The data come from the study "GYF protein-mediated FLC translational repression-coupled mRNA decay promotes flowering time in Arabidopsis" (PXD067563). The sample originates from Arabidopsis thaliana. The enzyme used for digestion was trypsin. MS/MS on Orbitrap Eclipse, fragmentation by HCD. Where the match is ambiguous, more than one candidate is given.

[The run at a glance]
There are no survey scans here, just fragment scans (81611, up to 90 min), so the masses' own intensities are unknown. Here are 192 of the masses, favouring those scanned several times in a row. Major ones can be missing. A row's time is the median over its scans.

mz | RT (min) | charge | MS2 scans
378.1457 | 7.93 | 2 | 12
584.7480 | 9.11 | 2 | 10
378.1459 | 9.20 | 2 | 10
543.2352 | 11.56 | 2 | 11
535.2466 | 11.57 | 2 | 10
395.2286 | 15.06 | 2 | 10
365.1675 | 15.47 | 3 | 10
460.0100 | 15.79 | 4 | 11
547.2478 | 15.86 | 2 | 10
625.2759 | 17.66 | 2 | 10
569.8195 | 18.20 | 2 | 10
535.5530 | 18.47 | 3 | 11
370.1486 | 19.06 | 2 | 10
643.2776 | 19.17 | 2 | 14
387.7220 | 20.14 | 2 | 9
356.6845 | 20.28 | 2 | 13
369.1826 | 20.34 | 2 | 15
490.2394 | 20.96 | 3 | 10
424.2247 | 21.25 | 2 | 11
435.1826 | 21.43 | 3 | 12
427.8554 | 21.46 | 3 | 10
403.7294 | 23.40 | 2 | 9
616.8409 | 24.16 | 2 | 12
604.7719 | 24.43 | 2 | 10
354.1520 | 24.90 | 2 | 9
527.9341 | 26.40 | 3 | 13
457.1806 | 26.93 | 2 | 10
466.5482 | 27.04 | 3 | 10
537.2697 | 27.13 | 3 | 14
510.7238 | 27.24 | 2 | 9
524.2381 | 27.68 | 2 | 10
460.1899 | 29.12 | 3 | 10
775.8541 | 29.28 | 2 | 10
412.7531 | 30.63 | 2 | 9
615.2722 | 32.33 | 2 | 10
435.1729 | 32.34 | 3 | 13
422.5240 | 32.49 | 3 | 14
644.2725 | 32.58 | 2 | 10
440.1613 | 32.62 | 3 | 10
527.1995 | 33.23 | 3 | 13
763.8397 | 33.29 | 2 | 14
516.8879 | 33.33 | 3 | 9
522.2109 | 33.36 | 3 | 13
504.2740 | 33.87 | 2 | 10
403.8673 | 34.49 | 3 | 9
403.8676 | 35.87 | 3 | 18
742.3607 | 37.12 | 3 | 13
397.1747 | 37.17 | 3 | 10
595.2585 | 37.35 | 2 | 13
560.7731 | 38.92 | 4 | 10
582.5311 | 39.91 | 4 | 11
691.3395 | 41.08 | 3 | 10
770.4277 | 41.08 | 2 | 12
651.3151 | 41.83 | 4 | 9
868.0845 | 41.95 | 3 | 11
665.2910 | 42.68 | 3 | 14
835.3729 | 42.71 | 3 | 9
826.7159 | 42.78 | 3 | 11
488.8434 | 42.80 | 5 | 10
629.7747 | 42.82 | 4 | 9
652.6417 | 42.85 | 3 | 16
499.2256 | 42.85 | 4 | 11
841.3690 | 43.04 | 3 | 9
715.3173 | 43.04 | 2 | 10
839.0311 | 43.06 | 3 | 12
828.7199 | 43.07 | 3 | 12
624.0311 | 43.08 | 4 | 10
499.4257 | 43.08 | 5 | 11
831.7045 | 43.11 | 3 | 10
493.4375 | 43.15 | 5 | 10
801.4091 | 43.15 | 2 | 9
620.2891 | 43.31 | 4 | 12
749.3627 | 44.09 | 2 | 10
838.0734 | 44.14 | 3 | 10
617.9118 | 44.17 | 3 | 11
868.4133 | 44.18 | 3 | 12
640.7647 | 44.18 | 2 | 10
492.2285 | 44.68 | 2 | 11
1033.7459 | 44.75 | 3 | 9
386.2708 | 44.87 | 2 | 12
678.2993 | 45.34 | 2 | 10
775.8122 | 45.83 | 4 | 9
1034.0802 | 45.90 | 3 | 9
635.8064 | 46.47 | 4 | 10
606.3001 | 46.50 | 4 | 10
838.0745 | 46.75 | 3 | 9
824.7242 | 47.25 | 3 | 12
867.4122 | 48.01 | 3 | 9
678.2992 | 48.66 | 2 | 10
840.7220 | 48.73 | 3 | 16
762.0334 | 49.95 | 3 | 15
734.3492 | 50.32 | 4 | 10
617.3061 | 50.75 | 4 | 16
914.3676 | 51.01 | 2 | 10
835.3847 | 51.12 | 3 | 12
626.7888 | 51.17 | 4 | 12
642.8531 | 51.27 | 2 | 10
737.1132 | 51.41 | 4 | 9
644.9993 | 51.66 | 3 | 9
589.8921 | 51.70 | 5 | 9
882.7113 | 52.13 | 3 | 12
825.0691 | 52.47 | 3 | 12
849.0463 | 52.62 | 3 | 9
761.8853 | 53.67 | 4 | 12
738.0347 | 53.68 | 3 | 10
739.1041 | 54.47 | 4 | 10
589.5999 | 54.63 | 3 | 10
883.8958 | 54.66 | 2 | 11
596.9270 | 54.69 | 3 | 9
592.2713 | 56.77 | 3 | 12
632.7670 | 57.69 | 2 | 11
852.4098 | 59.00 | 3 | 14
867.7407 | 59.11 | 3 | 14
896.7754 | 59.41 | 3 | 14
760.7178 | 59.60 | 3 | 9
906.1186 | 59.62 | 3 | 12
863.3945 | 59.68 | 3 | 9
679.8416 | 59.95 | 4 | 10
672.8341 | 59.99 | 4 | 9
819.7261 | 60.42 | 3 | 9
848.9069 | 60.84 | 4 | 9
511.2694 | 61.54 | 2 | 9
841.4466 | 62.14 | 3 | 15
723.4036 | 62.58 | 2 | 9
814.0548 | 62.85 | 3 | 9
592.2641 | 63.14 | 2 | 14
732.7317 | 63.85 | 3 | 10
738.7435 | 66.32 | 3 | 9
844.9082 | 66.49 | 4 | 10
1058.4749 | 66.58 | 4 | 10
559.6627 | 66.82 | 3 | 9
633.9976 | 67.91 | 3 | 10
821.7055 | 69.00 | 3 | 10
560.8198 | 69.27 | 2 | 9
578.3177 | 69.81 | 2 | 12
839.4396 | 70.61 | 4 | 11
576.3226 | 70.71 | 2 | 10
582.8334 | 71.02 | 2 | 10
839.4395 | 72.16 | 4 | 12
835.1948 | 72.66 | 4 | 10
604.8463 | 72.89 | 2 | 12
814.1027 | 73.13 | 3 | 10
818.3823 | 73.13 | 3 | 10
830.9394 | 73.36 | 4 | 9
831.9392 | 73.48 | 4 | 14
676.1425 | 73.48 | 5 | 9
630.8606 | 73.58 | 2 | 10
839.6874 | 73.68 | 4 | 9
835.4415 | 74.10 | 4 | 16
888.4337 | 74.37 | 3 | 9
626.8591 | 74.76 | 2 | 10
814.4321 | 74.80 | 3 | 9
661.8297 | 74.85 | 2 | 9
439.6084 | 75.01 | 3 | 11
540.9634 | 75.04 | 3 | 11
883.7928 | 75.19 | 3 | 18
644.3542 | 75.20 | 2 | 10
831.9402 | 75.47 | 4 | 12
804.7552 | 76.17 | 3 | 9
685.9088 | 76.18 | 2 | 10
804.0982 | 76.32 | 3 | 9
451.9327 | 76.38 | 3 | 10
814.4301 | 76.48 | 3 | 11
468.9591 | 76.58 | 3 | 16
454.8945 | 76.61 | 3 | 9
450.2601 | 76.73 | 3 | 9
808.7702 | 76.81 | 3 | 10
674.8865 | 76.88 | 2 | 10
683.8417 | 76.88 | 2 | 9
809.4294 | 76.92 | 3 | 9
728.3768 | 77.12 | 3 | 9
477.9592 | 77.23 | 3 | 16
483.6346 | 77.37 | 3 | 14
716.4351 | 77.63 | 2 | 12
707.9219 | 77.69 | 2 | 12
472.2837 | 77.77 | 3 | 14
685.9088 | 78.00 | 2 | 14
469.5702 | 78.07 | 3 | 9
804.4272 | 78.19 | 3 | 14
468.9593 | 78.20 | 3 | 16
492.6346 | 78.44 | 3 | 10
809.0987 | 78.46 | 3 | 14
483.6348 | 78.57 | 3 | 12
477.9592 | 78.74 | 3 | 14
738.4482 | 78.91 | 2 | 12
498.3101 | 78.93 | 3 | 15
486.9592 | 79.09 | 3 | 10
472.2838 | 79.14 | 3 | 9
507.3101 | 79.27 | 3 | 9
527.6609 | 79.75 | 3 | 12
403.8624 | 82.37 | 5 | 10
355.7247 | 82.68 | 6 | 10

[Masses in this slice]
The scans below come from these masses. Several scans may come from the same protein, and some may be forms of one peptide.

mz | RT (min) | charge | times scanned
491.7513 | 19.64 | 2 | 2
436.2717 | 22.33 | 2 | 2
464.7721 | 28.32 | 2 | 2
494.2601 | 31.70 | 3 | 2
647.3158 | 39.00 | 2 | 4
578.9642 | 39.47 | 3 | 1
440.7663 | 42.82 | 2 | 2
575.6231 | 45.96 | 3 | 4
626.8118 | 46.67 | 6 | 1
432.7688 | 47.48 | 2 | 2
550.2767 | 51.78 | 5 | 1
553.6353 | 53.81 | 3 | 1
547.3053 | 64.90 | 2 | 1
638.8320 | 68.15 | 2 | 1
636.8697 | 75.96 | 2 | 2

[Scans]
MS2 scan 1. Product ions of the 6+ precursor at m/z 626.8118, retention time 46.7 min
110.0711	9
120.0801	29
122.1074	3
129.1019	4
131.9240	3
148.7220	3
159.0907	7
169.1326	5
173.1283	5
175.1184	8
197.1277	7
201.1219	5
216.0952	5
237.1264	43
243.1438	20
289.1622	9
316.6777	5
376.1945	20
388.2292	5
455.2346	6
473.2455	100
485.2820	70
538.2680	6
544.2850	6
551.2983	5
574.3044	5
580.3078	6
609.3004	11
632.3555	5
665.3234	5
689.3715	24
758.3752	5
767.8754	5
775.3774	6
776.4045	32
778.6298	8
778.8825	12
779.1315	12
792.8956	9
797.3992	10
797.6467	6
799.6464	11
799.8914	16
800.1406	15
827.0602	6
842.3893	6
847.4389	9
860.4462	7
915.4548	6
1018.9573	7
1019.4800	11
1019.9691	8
Marked peaks: y1 175.1184, y2 289.1622, y3 376.1945, y4 473.2455, y4(2+) 237.1264, y5 544.2850, y18(2+) 860.4462, b5 538.2680, b8 915.4548, b18(2+) 1018.9573, b22(3+) 827.0602, y4-H2O 455.2346, PV-CO internal 169.1326, PV internal 197.1277, QS internal 216.0952, H immonium 110.0711, F immonium 120.0801, W immonium 159.0907
Interpretation: VSDVHTLYWEQSGKPDGHPVVFLHGGPGGGTAPSNR
Estimated probability: 0.90
Protein: Proline iminopeptidase (PIP, P93732)

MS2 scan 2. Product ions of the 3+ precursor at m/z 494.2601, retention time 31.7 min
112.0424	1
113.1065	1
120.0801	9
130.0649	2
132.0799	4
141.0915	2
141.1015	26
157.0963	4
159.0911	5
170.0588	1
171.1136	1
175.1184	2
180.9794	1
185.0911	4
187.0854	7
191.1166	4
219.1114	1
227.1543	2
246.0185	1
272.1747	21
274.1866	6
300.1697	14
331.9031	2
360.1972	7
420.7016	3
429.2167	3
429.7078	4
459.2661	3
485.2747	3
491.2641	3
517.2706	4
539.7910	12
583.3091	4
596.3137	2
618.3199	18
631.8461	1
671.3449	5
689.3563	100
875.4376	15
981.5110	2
Marked peaks: y1 175.1184, y4 360.1972, y5 459.2661, y10 981.5110, y10(2+) 491.2641, y11(2+) 539.7910, y12(2+) 583.3091, y13(2+) 631.8461, b2 219.1114, b13(2+) 618.3199, a2 191.1166, F immonium 120.0801
Interpretation: FAPSPTGNLHVGGAR
Estimated probability: 0.99
Protein: Glutamate--tRNA ligase, chloroplastic/mitochondrial (OVA3, Q9FEA2)

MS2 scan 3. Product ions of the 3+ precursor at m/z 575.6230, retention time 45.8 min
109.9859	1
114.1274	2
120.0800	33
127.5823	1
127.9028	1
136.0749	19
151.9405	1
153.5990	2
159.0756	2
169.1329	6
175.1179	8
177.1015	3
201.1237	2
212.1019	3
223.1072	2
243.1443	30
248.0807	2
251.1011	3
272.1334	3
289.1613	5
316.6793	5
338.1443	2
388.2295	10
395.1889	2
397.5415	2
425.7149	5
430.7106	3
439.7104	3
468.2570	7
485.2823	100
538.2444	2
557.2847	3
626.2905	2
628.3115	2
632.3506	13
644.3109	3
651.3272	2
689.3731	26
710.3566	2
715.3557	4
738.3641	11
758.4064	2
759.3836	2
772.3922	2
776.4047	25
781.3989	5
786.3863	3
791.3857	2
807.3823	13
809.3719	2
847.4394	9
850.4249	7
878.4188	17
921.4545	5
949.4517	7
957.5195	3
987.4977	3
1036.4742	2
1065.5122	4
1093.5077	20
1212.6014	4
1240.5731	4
Marked peaks: y1 175.1179, y10 1093.5077, y11 1240.5731, b5 485.2823, b5(2+) 243.1443, b6 632.3506, b6(2+) 316.6793, b8 850.4249, b8(2+) 425.7149, b9 921.4545, y7-H2O 786.3863, b5-NH3 468.2570, b13-NH3(2+) 651.3272, GT internal 159.0756, PN internal 212.1019, F immonium 120.0800
Interpretation: LGTGRFM[+15.9949]AASPNVMTR
Estimated probability: 0.80
Protein: Uncharacterized protein (At1g23790, A0A178W8R5), if the peptide is right

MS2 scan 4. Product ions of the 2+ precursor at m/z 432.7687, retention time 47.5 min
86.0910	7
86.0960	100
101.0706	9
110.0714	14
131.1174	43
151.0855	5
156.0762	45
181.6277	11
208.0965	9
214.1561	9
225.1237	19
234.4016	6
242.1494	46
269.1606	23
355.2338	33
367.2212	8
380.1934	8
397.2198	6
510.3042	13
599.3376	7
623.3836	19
Marked peaks: y1 156.0762, y2 269.1606, y3 397.2198, y4 510.3042, y5 623.3836, b2 242.1494, b3 355.2338, y3-NH3 380.1934, b2-NH3 225.1237, a2 214.1561, L/I immonium 86.0960, Q immonium 101.0706, H immonium 110.0714
Interpretation: LQILQIH
Estimated probability: 0.99
Protein: Vesicle-fusing ATPase (NSF, Q9M0Y8)

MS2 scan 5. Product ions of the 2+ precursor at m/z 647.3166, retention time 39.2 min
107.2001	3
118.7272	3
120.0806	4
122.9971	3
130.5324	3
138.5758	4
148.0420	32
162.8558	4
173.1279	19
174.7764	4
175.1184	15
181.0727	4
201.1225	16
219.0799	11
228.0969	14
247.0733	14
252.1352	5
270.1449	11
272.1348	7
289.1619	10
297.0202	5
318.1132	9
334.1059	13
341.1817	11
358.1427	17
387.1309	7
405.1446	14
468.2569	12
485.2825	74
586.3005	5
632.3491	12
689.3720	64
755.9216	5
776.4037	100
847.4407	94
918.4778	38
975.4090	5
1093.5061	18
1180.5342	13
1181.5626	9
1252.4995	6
Marked peaks: y1 175.1184, y6 776.4037, y7 847.4407, b2 247.0733, b3 334.1059, a2 219.0799
Interpretation: [+42.0106]-M[+15.9949]GSIALQSWSR
Estimated probability: 0.95
Protein: CAAX amino terminal protease family protein (At3g26085, A8MRZ2)

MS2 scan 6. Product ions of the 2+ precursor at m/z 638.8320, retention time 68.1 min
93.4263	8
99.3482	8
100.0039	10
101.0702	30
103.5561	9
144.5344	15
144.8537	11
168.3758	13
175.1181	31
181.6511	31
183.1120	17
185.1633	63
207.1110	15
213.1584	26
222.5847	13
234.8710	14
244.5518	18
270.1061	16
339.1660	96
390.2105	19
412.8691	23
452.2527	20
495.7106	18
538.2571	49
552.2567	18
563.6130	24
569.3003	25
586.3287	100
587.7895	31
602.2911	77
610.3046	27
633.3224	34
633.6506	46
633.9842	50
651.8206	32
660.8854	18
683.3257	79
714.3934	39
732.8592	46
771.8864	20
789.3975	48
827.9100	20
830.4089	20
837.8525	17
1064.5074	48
Marked peaks: y3 390.2105, y5 602.2911, y7 830.4089, y9 1064.5074, b2 213.1584, a2 185.1633
Interpretation: IVSFLDPDGWK
Estimated probability: 0.55
Protein: Lactoylglutathione lyase GLX1 (GLX1, O65398), if the peptide is right

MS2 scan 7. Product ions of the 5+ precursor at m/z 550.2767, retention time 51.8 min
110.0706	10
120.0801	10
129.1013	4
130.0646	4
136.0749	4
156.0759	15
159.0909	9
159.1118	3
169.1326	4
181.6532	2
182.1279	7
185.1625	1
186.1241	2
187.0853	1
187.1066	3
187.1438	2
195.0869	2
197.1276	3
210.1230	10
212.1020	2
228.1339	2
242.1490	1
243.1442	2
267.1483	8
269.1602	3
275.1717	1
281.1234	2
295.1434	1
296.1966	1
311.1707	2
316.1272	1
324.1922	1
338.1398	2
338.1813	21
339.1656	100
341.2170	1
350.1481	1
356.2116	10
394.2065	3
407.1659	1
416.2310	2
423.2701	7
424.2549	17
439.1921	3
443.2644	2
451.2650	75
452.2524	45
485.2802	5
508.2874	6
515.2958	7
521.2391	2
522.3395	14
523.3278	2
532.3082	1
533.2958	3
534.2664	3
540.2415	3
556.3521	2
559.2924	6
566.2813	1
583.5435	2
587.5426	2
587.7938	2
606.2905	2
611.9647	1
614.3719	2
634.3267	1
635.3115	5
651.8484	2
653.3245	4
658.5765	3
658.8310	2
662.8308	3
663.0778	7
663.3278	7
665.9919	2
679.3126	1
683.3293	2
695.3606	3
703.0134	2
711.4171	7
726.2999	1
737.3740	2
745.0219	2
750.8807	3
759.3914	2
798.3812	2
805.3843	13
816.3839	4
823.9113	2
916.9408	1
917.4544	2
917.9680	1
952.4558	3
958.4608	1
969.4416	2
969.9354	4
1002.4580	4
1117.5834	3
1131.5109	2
Marked peaks: y1 156.0759, y2 269.1602, y3 416.2310, y4 515.2958, y5 614.3719, y6 711.4171, y6(2+) 356.2116, y10 1117.5834, y10(2+) 559.2924, y12(2+) 651.8484, y13(2+) 695.3606, y14(2+) 759.3914, y15(2+) 823.9113, y16(2+) 916.9408, y17(3+) 665.9919, y19(3+) 737.3740, b2 187.1066, b20(3+) 745.0219, y14-NH3(2+) 750.8807, a2 159.1118, H immonium 110.0706, F immonium 120.0801, Y immonium 136.0749, W immonium 159.0909
Interpretation: VSDVHTLYWEQSGKPDGHPVVFLH
Estimated probability: 0.99
Protein: Proline iminopeptidase (PIP, P93732)

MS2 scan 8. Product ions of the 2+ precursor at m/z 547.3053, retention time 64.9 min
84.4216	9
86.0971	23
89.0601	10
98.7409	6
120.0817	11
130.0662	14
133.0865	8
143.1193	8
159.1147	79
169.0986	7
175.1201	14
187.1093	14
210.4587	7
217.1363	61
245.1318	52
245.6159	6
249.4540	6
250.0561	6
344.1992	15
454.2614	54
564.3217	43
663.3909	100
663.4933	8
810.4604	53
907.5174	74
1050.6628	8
Marked peaks: y1 175.1201, y4 564.3217, y5 663.3909, y6 810.4604, y7 907.5174, y7(2+) 454.2614, b2 187.1093, b2-H2O 169.0986, a2 159.1147, PF-CO internal 217.1363, PF internal 245.1318, VPF internal 344.1992, L/I immonium 86.0971, F immonium 120.0817
Interpretation: SVPFVFLER
Estimated probability: 0.99
Protein: Vesicle-associated membrane protein 727 (VAMP727, Q9M376)

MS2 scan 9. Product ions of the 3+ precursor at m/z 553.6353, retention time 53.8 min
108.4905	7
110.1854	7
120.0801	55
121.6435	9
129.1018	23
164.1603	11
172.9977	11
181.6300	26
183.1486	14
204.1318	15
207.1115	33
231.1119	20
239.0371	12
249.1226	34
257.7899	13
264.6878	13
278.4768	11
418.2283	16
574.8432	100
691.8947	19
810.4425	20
Marked peaks: y2 204.1318, y7 810.4425, y10(2+) 574.8432, y12(2+) 691.8947, y1-H2O 129.1018, a2 249.1226, F immonium 120.0801
Interpretation: EFSFPIKDHLQLGK
Estimated probability: 0.90
Protein: Serine--tRNA ligase, chloroplastic/mitochondrial (OVA7, Q8RWT8)

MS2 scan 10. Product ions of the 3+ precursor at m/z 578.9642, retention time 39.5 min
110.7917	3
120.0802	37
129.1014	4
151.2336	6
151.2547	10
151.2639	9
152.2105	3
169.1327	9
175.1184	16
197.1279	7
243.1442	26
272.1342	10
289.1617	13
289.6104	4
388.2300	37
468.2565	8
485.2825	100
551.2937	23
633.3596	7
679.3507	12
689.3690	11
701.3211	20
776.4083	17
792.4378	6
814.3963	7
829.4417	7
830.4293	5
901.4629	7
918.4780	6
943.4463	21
Marked peaks: y1 175.1184, y4 388.2300, y5 551.2937, y6 679.3507, y7 792.4378, b6 701.3211, b7 814.3963, b8 943.4463
Interpretation: RLNSDDLEIQYAAAR
Estimated probability: 0.99
Protein: Proline iminopeptidase (PIP, P93732)

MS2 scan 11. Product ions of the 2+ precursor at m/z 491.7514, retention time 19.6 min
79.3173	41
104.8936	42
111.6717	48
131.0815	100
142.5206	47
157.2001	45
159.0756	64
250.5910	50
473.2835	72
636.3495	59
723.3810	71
Marked peaks: y4 473.2835, y5 636.3495, y6 723.3810, b2 159.0756, a2 131.0815
Interpretation: SATSYALNR
Estimated probability: 0.99
Protein: Vesicle-fusing ATPase (NSF, Q9M0Y8)

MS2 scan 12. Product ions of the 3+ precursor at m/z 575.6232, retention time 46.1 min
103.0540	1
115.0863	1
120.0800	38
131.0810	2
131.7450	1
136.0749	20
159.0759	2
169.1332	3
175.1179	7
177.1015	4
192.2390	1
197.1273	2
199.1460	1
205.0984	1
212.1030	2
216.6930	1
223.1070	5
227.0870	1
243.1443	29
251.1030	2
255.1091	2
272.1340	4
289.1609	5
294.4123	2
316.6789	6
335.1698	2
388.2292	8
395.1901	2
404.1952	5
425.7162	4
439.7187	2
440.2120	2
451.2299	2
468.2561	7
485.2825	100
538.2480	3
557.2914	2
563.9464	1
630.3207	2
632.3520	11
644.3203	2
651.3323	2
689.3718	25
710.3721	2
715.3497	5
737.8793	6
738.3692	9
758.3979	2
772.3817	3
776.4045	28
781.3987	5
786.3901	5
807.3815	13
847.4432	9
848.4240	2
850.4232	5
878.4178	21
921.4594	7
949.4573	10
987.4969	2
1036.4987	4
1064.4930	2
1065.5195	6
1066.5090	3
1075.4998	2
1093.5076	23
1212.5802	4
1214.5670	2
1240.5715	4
Marked peaks: y1 175.1179, y10 1093.5076, y11 1240.5715, b5 485.2825, b5(2+) 243.1443, b6 632.3520, b6(2+) 316.6789, b8 850.4232, b8(2+) 425.7162, b9 921.4594, y7-H2O 786.3901, y10-H2O 1075.4998, y10-H2O(2+) 538.2480, b5-NH3 468.2561, GT-CO internal 131.0810, GT internal 159.0759, PN internal 212.1030, F immonium 120.0800
Interpretation: LGTGRFM[+15.9949]AASPNVMTR
Estimated probability: 0.85
Protein: Uncharacterized protein (At1g23790, A0A178W8R5)

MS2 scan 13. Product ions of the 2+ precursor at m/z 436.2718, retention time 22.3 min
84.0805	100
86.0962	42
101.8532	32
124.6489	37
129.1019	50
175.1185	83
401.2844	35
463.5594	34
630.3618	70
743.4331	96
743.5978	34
Marked peaks: y1 175.1185, y3 401.2844, y5 630.3618, y6 743.4331, K-NH3 immonium 84.0805, L/I immonium 86.0962
Interpretation: KINDLIR
Estimated probability: 0.65
Competing matches: KLNDLIR, probability 0.20; KLNVELR, probability 0.10
Protein: Glutamate--tRNA ligase, chloroplastic/mitochondrial (OVA3, Q9FEA2) (or a close relative)

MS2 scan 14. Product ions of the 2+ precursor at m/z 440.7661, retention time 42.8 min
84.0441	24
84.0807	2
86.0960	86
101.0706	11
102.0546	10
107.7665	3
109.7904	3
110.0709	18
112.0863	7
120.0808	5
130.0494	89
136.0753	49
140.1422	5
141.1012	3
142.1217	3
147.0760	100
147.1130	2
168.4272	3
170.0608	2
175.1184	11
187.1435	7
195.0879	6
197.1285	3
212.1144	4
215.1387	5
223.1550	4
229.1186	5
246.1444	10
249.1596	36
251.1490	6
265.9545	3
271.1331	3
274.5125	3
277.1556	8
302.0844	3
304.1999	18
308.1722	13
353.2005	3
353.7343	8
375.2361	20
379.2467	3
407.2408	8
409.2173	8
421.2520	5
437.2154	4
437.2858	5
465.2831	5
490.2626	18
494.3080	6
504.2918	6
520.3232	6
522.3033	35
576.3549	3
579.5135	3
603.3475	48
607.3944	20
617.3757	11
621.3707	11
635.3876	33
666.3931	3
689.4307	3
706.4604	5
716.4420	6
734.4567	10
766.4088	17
Marked peaks: y1 147.0760, y2 246.1444, y5(2+) 277.1556, y6 666.3931, b2 215.1387, b4 465.2831, b5 522.3033, b6 635.3876, b7 734.4567, y1-NH3 130.0494, y2-NH3 229.1186, b2-H2O 197.1285, b5-H2O 504.2918, b6-H2O 617.3757, b7-H2O 716.4420, a2 187.1435, a4 437.2858, a5 494.3080, a6 607.3944, a7 706.4604, HG internal 195.0879, LH-CO internal 223.1550, LH internal 251.1490, LHG internal 308.1722, HGLV internal 407.2408, TLHG internal 409.2173, Q-NH3 immonium 84.0441, L/I immonium 86.0960, Q immonium 101.0706, H immonium 110.0709
Interpretation: LTLHGLVQ
Estimated probability: 0.98
Protein: DEAD-box ATP-dependent RNA helicase 56 (RH56, Q9LFN6) (or a close relative)

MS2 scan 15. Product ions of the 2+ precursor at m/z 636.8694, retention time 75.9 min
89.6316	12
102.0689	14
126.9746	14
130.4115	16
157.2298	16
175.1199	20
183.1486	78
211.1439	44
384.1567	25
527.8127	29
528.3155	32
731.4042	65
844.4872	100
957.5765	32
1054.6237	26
Marked peaks: y1 175.1199, y6 731.4042, y7 844.4872, y8 957.5765, y9 1054.6237, y9(2+) 527.8127, PI-CO internal 183.1486, PI internal 211.1439, y9(2+)+i 528.3155
Interpretation: FAPIIELLNSR
Estimated probability: 0.99
Protein: Indole-3-acetic acid-amido synthetase GH3.5 (GH3.5, O81829) (or a close relative)

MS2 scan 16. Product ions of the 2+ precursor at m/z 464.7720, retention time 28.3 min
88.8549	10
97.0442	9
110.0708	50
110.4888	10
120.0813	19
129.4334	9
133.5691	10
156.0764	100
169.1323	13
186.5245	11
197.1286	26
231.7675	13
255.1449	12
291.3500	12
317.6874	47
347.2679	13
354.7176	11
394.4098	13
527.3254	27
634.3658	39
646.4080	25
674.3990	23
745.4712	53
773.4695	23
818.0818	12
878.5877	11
Marked peaks: y1 156.0764, y2 255.1449, b5 527.3254, b6 674.3990, b7 773.4695, a7 745.4712, H immonium 110.0708, F immonium 120.0813
Interpretation: RGTIVFVH
Estimated probability: 0.55
Protein: hypothetical protein (At1g52510, A0A178W824), if the peptide is right

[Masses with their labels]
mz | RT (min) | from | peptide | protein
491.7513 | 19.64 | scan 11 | SATSYALNR | NSF
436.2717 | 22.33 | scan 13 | KINDLIR (I or L uncertain) | OVA3 (or a close relative)
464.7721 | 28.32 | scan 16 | RGTIVFVH (uncertain) | hypothetical protein (A0A178W824), if the peptide is right
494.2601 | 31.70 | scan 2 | FAPSPTGNLHVGGAR | OVA3
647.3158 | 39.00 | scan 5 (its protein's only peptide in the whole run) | [+42.0106]-M[+15.9949]GSIALQSWSR | CAAX amino terminal protease family protein (A8MRZ2) (rests on one peptide)
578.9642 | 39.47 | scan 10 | RLNSDDLEIQYAAAR | PIP
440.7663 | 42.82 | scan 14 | LTLHGLVQ | RH56 (or a close relative)
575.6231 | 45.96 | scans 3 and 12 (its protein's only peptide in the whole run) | LGTGRFM[+15.9949]AASPNVMTR | Uncharacterized protein (A0A178W8R5) (rests on one peptide)
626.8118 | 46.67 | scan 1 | VSDVHTLYWEQSGKPDGHPVVFLHGGPGGGTAPSNR | PIP
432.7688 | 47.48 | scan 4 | LQILQIH | NSF
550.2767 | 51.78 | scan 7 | VSDVHTLYWEQSGKPDGHPVVFLH | PIP
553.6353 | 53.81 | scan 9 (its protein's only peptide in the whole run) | EFSFPIKDHLQLGK | OVA7 (rests on one peptide)
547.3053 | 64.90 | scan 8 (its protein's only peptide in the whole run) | SVPFVFLER | VAMP727 (rests on one peptide)
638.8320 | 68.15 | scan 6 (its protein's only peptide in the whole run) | IVSFLDPDGWK (uncertain) | GLX1, if the peptide is right (rests on one peptide)
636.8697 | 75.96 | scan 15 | FAPIIELLNSR | GH3.5 (or a close relative)

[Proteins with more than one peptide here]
- Scans 1, 7 and 10: 3 peptides of Proline iminopeptidase (PIP, P93732). These scans cover residues 80-115 and 244-258 of its 380 residues.
- Scans 2 and 13: 2 peptides of Glutamate--tRNA ligase, chloroplastic/mitochondrial (OVA3, Q9FEA2). These scans cover residues 58-72 and 215-221 of its 570 residues. 1 of the peptides could also come from a close relative.
- Scans 4 and 11: 2 peptides of Vesicle-fusing ATPase (NSF, Q9M0Y8). These scans cover residues 401-407 and 444-452 of its 742 residues.